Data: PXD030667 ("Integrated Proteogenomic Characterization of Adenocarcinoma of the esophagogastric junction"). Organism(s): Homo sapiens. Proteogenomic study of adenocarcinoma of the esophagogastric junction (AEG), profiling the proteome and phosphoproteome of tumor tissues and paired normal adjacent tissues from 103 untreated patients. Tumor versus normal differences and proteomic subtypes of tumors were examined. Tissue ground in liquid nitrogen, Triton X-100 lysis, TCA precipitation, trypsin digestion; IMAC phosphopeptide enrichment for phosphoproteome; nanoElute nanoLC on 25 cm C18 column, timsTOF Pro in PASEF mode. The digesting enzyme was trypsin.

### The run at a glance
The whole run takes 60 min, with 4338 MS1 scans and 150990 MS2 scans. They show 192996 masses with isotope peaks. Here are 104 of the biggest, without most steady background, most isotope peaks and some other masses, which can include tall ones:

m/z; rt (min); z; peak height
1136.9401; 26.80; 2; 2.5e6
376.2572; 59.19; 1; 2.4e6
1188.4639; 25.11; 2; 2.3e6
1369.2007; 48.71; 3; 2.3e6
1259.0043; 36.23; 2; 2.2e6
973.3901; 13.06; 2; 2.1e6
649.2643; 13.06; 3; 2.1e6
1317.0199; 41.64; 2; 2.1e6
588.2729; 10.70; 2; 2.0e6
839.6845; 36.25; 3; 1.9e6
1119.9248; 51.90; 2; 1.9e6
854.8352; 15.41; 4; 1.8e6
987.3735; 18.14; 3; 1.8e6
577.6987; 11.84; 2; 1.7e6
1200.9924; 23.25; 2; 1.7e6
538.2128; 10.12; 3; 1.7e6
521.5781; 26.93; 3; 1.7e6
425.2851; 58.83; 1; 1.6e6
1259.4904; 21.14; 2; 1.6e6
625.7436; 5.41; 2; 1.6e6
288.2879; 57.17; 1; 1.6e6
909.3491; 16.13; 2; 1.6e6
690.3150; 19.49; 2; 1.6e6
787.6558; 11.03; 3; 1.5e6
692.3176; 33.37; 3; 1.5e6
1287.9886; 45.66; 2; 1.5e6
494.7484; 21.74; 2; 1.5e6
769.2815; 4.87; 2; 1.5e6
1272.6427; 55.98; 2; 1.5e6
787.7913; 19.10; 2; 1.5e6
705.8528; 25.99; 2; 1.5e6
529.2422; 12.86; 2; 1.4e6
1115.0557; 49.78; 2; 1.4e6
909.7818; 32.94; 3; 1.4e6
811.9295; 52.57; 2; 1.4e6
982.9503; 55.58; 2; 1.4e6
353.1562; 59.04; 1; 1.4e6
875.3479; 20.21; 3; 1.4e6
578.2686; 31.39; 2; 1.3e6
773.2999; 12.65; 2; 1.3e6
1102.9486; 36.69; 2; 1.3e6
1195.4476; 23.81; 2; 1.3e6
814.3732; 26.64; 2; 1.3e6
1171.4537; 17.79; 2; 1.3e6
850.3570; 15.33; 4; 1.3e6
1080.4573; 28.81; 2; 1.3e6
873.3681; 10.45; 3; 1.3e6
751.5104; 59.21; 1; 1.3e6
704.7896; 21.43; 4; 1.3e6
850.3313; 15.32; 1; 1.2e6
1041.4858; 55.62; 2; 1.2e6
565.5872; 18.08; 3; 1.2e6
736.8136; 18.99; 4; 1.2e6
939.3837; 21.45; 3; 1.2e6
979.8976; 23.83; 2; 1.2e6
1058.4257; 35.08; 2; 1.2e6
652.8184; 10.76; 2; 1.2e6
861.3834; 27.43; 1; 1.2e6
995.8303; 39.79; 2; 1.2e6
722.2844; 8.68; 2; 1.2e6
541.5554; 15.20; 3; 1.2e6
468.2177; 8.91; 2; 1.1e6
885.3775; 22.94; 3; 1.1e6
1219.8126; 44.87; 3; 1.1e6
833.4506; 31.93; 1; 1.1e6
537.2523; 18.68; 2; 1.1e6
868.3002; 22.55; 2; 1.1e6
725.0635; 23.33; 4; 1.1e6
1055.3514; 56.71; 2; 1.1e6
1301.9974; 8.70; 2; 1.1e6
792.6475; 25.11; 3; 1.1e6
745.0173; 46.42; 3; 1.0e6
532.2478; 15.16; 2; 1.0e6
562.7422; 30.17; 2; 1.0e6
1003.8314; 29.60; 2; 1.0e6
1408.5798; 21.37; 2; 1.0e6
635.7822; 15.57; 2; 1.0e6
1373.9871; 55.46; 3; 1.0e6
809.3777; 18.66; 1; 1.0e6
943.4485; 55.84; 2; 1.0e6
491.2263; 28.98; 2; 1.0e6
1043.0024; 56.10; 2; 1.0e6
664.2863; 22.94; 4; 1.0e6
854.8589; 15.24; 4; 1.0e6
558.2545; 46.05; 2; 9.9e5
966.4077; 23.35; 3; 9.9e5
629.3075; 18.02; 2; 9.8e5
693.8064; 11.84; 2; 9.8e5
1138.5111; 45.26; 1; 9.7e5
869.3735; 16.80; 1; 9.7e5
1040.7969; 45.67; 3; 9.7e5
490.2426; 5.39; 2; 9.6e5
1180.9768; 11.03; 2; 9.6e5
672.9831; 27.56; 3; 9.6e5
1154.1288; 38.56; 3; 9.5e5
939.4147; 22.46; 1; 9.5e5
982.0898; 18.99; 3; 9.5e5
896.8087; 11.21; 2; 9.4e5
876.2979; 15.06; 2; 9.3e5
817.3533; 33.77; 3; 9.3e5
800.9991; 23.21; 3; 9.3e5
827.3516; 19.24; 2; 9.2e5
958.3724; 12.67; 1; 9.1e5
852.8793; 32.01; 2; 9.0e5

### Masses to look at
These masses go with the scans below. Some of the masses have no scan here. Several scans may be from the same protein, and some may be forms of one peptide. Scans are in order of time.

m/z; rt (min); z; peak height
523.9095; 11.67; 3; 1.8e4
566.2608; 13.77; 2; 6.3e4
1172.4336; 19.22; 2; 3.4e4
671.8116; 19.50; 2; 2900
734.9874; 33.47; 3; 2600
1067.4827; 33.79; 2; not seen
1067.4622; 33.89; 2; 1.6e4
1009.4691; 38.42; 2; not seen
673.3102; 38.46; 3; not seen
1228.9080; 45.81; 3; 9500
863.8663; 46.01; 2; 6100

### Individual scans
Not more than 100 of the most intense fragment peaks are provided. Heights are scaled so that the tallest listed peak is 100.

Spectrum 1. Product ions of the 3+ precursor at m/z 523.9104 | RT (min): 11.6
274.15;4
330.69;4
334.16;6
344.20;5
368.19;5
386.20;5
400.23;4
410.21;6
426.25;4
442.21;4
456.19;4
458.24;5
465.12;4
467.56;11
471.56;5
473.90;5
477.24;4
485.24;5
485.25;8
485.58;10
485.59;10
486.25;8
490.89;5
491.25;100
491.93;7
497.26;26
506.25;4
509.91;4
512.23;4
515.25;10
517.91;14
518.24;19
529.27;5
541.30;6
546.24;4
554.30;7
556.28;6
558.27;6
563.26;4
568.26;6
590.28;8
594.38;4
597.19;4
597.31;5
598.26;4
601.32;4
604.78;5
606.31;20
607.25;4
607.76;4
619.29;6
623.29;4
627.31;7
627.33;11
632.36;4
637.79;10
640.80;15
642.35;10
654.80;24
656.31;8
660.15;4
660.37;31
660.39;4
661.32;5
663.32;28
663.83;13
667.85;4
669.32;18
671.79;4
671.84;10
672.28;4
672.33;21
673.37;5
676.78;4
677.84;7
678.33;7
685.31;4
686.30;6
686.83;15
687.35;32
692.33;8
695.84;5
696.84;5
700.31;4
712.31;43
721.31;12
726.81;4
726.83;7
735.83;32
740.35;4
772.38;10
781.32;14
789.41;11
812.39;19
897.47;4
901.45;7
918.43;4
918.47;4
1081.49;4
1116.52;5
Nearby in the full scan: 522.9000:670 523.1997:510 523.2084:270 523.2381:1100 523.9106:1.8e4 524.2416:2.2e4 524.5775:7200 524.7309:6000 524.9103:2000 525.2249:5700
Peak identities:
p-98^3 491.25
b11^2 712.31
y11^2 735.83
y5 660.37
b11-98^2 663.32
b10^2 654.80
b7-98 812.39
p-17^3 518.24
y11-98^2 686.83
b6 781.32
p-18^3 517.91
y6 789.41
y6-17 772.38
y8-17^2 515.25
y5-18 642.35
b9^2 590.28
b5-98 554.30
y11-18^2 726.83
b9-98^2 541.30
y9-98^2 558.27
y6-18^2 386.20
y4-18 529.27
y11^3 490.89
y10-17^2 676.78
b4-98 426.25
y9-18^2 598.26
y9^2 607.25
y10^2 685.31
b8^2 512.23
y5^2 330.69
y7 918.47
y4^2 274.15
Candidate peptides: {"VTRS[+79.9663]QEELREDK": "secure"}

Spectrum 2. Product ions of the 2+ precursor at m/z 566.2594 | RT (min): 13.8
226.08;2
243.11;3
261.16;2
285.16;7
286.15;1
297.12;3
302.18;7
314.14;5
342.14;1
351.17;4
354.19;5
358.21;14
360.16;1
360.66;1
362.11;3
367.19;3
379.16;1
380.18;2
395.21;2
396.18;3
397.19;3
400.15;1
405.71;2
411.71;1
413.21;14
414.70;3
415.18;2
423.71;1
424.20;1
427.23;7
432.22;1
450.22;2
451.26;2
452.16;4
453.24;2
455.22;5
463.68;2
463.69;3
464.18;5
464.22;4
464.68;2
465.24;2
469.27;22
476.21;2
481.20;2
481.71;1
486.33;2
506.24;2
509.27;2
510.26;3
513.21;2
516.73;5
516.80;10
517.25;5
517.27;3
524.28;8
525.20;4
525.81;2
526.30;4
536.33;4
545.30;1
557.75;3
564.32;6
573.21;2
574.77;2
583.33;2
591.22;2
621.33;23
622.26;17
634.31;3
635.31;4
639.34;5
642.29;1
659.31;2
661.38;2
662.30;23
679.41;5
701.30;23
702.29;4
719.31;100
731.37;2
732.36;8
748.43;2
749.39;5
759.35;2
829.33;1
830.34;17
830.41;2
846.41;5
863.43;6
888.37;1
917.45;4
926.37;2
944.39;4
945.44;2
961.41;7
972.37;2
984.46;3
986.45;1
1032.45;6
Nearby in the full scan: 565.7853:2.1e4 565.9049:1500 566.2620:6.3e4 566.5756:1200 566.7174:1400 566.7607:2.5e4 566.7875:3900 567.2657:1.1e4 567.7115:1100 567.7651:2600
Peak identities:
y7 719.31
y7-18 701.30
y7-98 621.33
y8-17 830.34
y6 622.26
y4 358.21
b4 413.21
y6-98 524.28
y9 961.41
b3 285.16
y5-98 427.23
y9-98 863.43
y10 1032.45
y8-98 749.39
int ANQ 314.14
y10^2 516.73
y5 525.20
y9-17 944.39
p-17^2 557.75
b5 510.26
int NQ 243.11
int PPS[+79.9663] 362.11
b4-17 396.18
p-98^2 517.27
int PPS[+79.9663]PGG 573.21
y8-18^2 415.18
b9-98 830.41
y9-98^2 432.22
y7^2 360.16
Candidate peptides: {"VANQPPS[+79.9663]PGGK": "secure"}

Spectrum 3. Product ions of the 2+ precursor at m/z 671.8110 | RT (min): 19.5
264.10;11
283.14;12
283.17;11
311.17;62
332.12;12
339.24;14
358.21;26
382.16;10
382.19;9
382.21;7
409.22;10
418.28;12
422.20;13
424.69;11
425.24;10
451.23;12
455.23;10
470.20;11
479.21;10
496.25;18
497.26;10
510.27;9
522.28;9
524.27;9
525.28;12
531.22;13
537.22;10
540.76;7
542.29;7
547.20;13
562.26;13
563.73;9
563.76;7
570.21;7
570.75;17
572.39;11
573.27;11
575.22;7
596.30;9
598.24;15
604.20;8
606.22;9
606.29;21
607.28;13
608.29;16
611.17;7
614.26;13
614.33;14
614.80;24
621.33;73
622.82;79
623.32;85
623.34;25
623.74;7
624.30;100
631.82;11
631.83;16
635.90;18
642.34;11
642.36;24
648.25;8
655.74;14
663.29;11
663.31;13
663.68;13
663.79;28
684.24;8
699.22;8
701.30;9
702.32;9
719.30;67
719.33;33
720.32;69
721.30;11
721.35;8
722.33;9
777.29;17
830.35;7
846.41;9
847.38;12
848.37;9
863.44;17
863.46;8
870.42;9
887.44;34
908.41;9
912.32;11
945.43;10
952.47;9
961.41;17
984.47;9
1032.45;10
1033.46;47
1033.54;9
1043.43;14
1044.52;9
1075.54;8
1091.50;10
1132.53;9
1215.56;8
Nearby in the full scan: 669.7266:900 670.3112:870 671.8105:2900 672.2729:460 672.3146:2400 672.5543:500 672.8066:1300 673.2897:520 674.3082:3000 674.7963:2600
Compared with scan 2, this peptide measures about 211.10 Da heavier. The peaks in common include that scan's y4, y7, y9 and y10. Moved by the same mass: scan 2's b3 to 496.25 (b5 here), b4 to 624.30 (b6 here).
Peak identities:
b6 624.30
p-98^2 iso1 623.32
p-98^2 622.82
y7-98 621.33
y7 719.30
b3 311.17
b9-98 887.44
y4 358.21
b6-18 606.29
b5 496.25
y9-98 863.44
y9 961.41
b6-17 607.28
y8 847.38
p-17^2 663.29
a3 283.17
y10 1032.45
y11-98 1033.54
y6-98 524.27
y7-18 701.30
y8-17 830.35
b4 382.21
Candidate peptides: {"PNVANQPPS[+79.9663]PGGK": "secure"}

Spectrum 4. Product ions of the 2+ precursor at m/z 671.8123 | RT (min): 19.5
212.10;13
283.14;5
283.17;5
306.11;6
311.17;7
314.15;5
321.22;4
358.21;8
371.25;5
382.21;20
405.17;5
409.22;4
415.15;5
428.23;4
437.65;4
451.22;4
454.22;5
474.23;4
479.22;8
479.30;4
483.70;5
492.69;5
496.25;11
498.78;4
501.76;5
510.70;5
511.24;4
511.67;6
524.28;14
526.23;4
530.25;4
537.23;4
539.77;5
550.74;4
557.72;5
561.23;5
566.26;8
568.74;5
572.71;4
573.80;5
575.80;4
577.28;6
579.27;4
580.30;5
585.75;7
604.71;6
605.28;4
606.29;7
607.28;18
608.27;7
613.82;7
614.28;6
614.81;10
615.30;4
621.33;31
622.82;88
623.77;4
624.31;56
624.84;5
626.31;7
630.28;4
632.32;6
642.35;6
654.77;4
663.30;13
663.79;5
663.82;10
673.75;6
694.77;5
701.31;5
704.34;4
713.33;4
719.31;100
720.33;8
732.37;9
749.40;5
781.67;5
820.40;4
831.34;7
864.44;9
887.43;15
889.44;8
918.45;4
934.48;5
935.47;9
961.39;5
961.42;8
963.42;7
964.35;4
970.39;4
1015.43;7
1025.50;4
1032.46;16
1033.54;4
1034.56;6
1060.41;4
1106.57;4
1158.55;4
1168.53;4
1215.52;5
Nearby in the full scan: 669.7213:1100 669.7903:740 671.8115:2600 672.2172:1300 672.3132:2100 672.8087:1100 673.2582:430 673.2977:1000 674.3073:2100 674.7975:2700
Same precursor as scan 3 and at about the same time. The peaks in common include scan 3's b3, b4, b5, b6, y4, y7, y9 and y10.
Peak identities:
y7 719.31
p-98^2 622.82
b6 624.31
y7-98 621.33
b4 382.21
b6-17 607.28
y10 1032.46
b9-98 887.43
y6-98 524.28
b2 212.10
p-17^2 663.30
b5 496.25
y9 961.42
b5-17 479.22
y4 358.21
y11^2 566.26
b3 311.17
y10-17 1015.43
y12-18^2 614.28
y8-98 749.40
y10-98 934.48
y7-18 701.31
y11-98 1033.54
b7-17 704.34
Candidate peptides: {"PNVANQPPS[+79.9663]PGGK": "secure"}

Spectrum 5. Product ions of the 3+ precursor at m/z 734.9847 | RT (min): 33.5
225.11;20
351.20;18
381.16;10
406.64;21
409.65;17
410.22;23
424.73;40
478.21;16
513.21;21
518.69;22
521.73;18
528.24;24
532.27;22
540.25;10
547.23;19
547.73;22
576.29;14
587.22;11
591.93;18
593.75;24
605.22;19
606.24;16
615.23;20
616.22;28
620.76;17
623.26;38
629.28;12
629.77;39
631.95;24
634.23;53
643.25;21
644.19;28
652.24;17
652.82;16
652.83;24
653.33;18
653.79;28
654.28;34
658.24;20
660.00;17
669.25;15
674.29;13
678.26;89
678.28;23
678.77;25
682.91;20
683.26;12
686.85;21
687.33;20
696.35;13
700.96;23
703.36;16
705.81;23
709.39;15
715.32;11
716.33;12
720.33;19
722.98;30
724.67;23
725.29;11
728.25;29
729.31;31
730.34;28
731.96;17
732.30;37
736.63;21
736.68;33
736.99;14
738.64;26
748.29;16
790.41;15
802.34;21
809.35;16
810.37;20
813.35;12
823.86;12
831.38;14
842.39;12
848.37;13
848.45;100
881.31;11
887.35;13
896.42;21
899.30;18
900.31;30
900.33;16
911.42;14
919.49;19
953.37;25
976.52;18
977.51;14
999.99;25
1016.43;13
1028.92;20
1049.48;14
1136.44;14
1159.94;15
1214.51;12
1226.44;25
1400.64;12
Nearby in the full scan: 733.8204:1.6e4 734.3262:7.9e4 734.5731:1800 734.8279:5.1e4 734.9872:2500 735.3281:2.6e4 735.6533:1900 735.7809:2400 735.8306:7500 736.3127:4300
Peak identities:
y7 848.45
b14^2 678.26
b13-17^2 634.23
y7^2 424.73
p-17^3 729.31
y13^2 652.83
b13-98^2 593.75
b5-98 528.24
y10^2 532.27
b10-17^2 518.69
b7^2 406.64
b20^2 1028.92
y14-18^2 687.33
b12-18^2 605.22
y8 919.49
b8 899.30
y9 976.52
b11-98^2 521.73
b10-98^2 478.21
b14-18^2 669.25
y14^2 696.35
b14-98^2 629.28
b8-18 881.31
Candidate peptides: {"S[+79.9663]KSQDADSPGSSGAPENLTFK": "favoured", "SKS[+79.9663]QDADSPGSSGAPENLTFK": "outside chance"}

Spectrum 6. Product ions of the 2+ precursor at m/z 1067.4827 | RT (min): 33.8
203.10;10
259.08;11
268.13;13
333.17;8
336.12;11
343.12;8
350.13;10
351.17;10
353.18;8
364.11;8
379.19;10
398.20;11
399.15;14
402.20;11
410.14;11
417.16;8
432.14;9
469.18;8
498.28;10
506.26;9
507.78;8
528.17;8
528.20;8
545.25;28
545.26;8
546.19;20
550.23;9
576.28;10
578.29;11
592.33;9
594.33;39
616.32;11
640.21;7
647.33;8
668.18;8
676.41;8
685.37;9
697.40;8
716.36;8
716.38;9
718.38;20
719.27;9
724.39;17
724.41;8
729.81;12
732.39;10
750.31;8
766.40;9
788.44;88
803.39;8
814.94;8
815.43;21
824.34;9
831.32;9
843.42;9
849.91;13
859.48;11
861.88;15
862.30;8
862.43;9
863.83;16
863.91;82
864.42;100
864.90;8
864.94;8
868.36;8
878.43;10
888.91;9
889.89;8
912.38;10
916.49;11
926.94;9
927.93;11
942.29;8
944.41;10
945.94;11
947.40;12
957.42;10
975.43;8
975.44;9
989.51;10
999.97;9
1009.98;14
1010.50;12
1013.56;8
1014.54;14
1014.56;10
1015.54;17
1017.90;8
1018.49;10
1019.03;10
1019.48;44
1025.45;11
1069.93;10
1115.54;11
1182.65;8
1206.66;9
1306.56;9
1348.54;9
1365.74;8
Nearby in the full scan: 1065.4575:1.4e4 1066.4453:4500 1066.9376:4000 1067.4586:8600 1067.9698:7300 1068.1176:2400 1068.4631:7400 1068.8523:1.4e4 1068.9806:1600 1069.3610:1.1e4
Peak identities:
y17^2 iso1 864.42
y7 788.44
y17^2 863.91
y5 594.33
int PPS[+79.9663]PS 546.19
y19^2 1009.98
y9 916.49
y8 859.48
y10 iso1 1014.56
p-98^2 1018.49
y16-98^2 766.40
y10 1013.56
y17-98^2 814.94
y14 1365.74
Candidate peptides: {"DYEPPS[+79.9663]PSPAPGAPPPPPQR": "favoured", "DYEPPSPS[+79.9663]PAPGAPPPPPQR": "outside chance"}

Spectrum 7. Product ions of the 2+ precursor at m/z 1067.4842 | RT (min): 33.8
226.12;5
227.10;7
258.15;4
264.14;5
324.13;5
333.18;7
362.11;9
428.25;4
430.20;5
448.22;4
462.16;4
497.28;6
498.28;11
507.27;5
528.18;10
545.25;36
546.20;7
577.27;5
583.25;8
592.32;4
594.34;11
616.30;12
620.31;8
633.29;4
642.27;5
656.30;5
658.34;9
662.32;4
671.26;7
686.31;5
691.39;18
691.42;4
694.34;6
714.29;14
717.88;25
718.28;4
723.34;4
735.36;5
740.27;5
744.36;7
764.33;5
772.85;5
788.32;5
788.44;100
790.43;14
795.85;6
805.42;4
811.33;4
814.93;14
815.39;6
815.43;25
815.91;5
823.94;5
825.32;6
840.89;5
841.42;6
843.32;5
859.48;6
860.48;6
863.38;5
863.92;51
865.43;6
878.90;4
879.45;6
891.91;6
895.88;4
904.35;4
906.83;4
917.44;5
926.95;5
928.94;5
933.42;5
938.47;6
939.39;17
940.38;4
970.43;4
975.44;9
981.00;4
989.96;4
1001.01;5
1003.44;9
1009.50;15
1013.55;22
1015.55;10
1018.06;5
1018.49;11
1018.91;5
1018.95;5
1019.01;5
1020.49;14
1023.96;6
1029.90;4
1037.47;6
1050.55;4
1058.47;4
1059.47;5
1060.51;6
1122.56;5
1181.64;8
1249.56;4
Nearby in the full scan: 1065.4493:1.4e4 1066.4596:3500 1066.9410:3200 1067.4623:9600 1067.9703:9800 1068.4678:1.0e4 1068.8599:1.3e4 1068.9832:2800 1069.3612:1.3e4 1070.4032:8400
Peak identities:
y7 788.44
y17^2 863.92
y17-98^2 iso1 815.43
y15-98^2 717.88
y10 1013.55
y6 691.39
y17-98^2 814.93
p-98^2 1018.49
y5 594.34
y12 1181.64
b6-18 671.26
int PPSPS[+79.9663] 546.20
y4 497.28
y8 iso1 860.48
y8 859.48
y16^2 815.39
y18-98^2 879.45
y10^2 507.27
y14^2 723.34
p-18^2 1058.47
Candidate peptides: {"DYEPPSPS[+79.9663]PAPGAPPPPPQR": "favoured", "DYEPPS[+79.9663]PSPAPGAPPPPPQR": "outside chance"}

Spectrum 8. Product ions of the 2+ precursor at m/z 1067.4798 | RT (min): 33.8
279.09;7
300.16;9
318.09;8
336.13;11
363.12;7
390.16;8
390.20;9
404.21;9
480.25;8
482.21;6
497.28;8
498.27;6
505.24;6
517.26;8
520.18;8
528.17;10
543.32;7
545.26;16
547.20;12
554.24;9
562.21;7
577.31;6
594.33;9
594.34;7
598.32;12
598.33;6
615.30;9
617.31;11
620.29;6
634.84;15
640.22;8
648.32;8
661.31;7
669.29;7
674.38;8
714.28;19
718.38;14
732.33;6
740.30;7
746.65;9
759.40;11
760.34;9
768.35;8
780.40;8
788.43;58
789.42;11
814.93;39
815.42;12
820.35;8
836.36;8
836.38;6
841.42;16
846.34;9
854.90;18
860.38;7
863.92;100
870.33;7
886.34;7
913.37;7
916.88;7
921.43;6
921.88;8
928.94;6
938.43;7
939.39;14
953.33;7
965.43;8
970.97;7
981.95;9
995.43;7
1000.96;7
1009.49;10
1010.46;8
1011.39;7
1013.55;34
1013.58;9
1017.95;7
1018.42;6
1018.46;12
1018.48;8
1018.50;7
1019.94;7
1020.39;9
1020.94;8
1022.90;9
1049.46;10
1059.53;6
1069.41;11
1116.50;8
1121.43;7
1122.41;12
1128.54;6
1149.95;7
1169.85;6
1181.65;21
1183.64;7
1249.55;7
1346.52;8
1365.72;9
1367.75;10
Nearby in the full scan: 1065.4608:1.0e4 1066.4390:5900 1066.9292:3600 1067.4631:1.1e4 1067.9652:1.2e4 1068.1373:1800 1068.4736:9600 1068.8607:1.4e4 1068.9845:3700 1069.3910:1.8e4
Peak identities:
y17^2 863.92
y7 788.43
y17-98^2 814.93
y10 1013.55
y12 1181.65
y17-18^2 854.90
y13^2 634.84
y14 1365.72
y4-17 480.25
y4 497.28
int YEP 390.16
b13 1346.52
y5 594.34
b10 1121.43
b8 953.33
p-98^2 1018.50
y19-18^2 1000.96
y5-17 577.31
Candidate peptides: {"DYEPPS[+79.9663]PSPAPGAPPPPPQR": "probable", "DYEPPSPS[+79.9663]PAPGAPPPPPQR": "outside chance"}

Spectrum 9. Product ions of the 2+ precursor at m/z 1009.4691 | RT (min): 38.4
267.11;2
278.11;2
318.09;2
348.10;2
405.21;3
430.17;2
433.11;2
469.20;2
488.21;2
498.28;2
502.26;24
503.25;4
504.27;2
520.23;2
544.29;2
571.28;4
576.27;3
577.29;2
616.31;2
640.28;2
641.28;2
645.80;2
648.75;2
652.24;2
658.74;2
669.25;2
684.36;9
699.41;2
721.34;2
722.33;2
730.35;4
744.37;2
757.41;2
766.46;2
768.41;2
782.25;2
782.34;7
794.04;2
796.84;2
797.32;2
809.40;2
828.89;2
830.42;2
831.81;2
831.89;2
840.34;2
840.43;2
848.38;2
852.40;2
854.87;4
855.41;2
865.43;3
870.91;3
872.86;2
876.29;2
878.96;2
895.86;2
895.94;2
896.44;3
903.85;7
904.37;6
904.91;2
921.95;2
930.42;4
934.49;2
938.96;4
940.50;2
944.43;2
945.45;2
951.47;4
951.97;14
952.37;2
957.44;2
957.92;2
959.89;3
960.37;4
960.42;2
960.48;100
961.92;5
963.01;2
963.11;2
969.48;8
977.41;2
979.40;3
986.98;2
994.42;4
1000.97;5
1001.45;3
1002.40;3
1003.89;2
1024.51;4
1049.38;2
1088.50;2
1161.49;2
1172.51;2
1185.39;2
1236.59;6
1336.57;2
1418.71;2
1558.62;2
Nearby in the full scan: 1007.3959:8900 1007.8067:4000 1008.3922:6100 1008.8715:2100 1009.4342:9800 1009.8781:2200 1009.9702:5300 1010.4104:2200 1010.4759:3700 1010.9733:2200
Peak identities:
p-98^2 960.48
y4 502.26
y6-98 684.36
y6 782.34
b10 1236.59
y8 994.42
y5-98 571.28
b8 1024.51
y3 405.21
y8-98 896.44
y5 669.25
b12-98 1418.71
Candidate peptides: {"YVLSNQYRPDIS[+79.9663]PTER": "probable"}

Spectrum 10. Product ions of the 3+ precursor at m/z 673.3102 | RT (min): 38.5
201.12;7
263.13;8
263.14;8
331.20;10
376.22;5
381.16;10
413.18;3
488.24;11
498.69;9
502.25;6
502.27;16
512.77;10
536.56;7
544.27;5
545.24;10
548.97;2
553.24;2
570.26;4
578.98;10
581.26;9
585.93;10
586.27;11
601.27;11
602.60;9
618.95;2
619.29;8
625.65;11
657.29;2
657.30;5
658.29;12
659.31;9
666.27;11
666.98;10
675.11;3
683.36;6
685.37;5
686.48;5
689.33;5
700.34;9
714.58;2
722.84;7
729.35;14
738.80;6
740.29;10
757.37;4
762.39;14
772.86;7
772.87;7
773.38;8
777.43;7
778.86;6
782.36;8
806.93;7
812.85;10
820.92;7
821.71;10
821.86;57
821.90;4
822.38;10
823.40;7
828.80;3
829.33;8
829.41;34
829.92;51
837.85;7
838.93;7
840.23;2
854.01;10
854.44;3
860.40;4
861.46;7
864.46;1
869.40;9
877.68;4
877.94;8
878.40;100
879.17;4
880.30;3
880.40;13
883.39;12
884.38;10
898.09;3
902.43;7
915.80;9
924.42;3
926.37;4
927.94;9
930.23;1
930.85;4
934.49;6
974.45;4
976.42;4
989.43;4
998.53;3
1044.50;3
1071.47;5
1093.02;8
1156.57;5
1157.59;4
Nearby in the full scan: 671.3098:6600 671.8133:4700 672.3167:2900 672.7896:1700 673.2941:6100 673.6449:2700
Peak identities:
y14^2 878.40
y13^2 821.86
y14-98^2 iso1 829.92
y14-98^2 829.41
y4 502.27
y12-98^2 729.35
y13-18^2 812.85
b8^2 512.77
y14-18^2 869.40
y15^2 927.94
y6 782.36
b2 263.14
y13-98^2 iso1 773.38
y13-98^2 772.87
b3 376.22
y10^2 657.30
y8-18 976.42
Candidate peptides: {"YVLSNQYRPDIS[+79.9663]PTER": "secure"}

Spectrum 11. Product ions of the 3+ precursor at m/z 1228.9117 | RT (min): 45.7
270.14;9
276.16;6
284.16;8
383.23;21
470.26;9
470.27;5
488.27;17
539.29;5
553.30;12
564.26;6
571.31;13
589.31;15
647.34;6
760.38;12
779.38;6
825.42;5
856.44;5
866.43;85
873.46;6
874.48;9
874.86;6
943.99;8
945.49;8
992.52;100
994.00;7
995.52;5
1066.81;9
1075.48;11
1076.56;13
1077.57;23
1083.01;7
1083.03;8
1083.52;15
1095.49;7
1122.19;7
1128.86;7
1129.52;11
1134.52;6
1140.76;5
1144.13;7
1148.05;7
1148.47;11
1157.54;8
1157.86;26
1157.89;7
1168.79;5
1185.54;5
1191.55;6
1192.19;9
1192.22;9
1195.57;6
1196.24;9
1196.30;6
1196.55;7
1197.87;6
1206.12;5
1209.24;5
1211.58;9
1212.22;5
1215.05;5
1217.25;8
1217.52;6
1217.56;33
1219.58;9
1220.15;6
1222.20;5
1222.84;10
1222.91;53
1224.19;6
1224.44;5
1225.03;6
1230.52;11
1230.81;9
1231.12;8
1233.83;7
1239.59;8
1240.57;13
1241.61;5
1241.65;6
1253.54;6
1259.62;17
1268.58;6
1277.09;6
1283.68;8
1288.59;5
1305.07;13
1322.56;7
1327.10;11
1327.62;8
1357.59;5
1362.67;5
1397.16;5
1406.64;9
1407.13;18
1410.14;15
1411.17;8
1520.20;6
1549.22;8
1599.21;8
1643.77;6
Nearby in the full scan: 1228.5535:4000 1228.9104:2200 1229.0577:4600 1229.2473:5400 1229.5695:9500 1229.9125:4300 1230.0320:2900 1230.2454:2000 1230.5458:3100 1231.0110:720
Peak identities:
y17^2 992.52
y7 866.43
p-18^3 1222.91
b4-18 383.23
y23^2 iso1 1407.13
b5 488.27
b6 589.31
b25^2 1410.14
b23^2 1305.07
y9 1076.56
b6-18 571.31
b8 760.38
p-98^3 1196.24
b5-18 470.26
y20^2 1211.58
y23^2 1406.64
y16^2 943.99
b3-18 284.16
y18^2 1083.03
y27^2 1599.21
y2 276.16
y25^2 1520.20
y11-17^2 647.34
b9 873.46
b11 1134.52
b22-17^2 1215.05
b9-17 856.44
Candidate peptides: {"ITSVSTGNLC[+57.0215]TEEQT[+79.9663]PPPRPEAYPIPTQTYTR": "favoured", "ITSVSTGNLC[+57.0215]TEEQTPPPRPEAY[+79.9663]PIPTQTYTR": "outside chance"}

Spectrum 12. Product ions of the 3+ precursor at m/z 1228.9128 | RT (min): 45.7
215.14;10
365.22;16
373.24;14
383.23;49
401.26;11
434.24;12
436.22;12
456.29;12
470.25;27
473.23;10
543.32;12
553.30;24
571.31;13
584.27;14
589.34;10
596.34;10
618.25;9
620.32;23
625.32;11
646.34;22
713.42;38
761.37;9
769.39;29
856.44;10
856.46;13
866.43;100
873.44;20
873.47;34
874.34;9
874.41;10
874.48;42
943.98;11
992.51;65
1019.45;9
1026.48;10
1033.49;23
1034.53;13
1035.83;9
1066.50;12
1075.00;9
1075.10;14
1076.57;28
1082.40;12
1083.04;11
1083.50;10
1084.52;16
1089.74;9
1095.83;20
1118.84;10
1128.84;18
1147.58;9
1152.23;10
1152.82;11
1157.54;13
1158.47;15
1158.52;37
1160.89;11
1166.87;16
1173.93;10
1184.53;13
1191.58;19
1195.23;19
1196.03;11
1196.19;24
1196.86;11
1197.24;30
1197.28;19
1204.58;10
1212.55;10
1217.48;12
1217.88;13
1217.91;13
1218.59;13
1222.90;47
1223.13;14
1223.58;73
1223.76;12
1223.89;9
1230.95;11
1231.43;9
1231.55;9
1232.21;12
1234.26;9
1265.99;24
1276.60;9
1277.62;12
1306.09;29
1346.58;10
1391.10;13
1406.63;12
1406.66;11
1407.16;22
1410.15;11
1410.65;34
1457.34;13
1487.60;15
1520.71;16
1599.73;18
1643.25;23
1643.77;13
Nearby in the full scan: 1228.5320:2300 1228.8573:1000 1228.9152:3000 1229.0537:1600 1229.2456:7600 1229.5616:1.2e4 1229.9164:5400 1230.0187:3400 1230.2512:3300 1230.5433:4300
Peak identities:
y7 866.43
y17^2 992.51
b4-18 383.23
p-18^3 1222.90
b9 873.47
b25^2 iso1 1410.65
y6 769.39
y9 1076.57
b5-18 470.25
b10 1033.49
y10^2 620.32
b7 646.34
b14 1520.71
b6-18 571.31
y22-98^2 1277.62
y23^2 1406.63
b25^2 1410.15
y18^2 1083.04
y16^2 943.98
b2 215.14
b9-17 856.44
b19^2 1075.00
Candidate peptides: {"ITSVSTGNLC[+57.0215]TEEQT[+79.9663]PPPRPEAYPIPTQTYTR": "favoured", "ITSVSTGNLC[+57.0215]T[+79.9663]EEQTPPPRPEAYPIPTQTYTR": "outside chance"}

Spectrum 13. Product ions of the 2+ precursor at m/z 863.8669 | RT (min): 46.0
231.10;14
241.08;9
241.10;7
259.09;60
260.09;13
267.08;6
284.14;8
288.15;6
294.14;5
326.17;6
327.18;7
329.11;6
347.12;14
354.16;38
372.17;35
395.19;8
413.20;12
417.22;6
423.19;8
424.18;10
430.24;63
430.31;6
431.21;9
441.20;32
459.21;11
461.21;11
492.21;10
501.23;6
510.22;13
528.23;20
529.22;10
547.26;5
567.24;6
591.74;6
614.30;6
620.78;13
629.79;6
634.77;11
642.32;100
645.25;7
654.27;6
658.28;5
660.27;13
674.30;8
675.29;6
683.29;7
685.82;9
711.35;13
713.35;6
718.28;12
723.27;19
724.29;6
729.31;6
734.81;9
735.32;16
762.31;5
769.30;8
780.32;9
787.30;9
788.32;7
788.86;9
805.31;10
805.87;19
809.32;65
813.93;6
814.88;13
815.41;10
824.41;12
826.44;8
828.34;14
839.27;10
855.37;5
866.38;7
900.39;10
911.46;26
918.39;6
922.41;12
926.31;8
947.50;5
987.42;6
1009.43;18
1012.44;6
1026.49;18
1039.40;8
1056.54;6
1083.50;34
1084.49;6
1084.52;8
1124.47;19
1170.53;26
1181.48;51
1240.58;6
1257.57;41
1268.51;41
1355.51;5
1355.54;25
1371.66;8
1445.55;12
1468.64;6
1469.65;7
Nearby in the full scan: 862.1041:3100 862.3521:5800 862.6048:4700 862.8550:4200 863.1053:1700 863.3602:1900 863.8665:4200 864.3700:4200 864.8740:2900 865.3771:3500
Peak identities:
y5 642.32
y6 809.32
y3 430.24
b2 259.09
y10 1181.48
y12-98 1257.57
y11 1268.51
b3-18 354.16
b3 372.17
y10-98 1083.50
b4-18 441.20
y11-98 1170.53
y8-98 911.46
y12 1355.54
b5-18 528.23
y9 1124.47
y8 1009.43
y9-98 1026.49
a2 231.10
int SSGD 347.12
p-98^2 814.88
y6-98 711.35
b7 718.28
y7 922.41
b4 459.21
y11^2 634.77
b9-18 900.39
b8 805.31
y13-98^2 685.82
y13^2 734.81
a4 431.21
b8-18 787.30
b2-18 241.08
int PW 284.14
y13 iso1 1469.65
b11-98 1084.49
int LSS 288.15
y13 1468.64
b9 918.39
b10-98 987.42
Candidate peptides: {"EELSSGDSLS[+79.9663]PDPWK": "secure"}

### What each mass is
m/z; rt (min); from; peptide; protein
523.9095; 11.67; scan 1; VTRS[+79.9663]QEELREDK; AFDN
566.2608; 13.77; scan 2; VANQPPS[+79.9663]PGGK; AFDN
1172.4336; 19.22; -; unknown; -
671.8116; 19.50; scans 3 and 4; PNVANQPPS[+79.9663]PGGK; AFDN
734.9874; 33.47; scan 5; S[+79.9663]KSQDADSPGSSGAPENLTFK (site uncertain); AFDN
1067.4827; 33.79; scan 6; DYEPPS[+79.9663]PSPAPGAPPPPPQR (site uncertain); AFDN
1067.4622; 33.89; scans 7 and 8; DYEPPS[+79.9663]PSPAPGAPPPPPQR (site uncertain); AFDN
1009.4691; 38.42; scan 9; YVLSNQYRPDIS[+79.9663]PTER; AFDN
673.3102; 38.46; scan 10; YVLSNQYRPDIS[+79.9663]PTER; AFDN
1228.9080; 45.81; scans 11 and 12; ITSVSTGNLC[+57.0215]TEEQT[+79.9663]PPPRPEAYPIPTQTYTR (site uncertain); AFDN
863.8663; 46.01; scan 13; EELSSGDSLS[+79.9663]PDPWK; AFDN

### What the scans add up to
- Scans 1, 2, 3, 4, 5, 6, 7, 8, 9, 10, 11, 12 and 13: 8 peptides of Afadin (AFDN, P55196). These scans cover residues 644-659, 1174-1186, 1197-1228, 1272-1283, 1503-1517, 1691-1710 and 1772-1792 of its 1824 residues.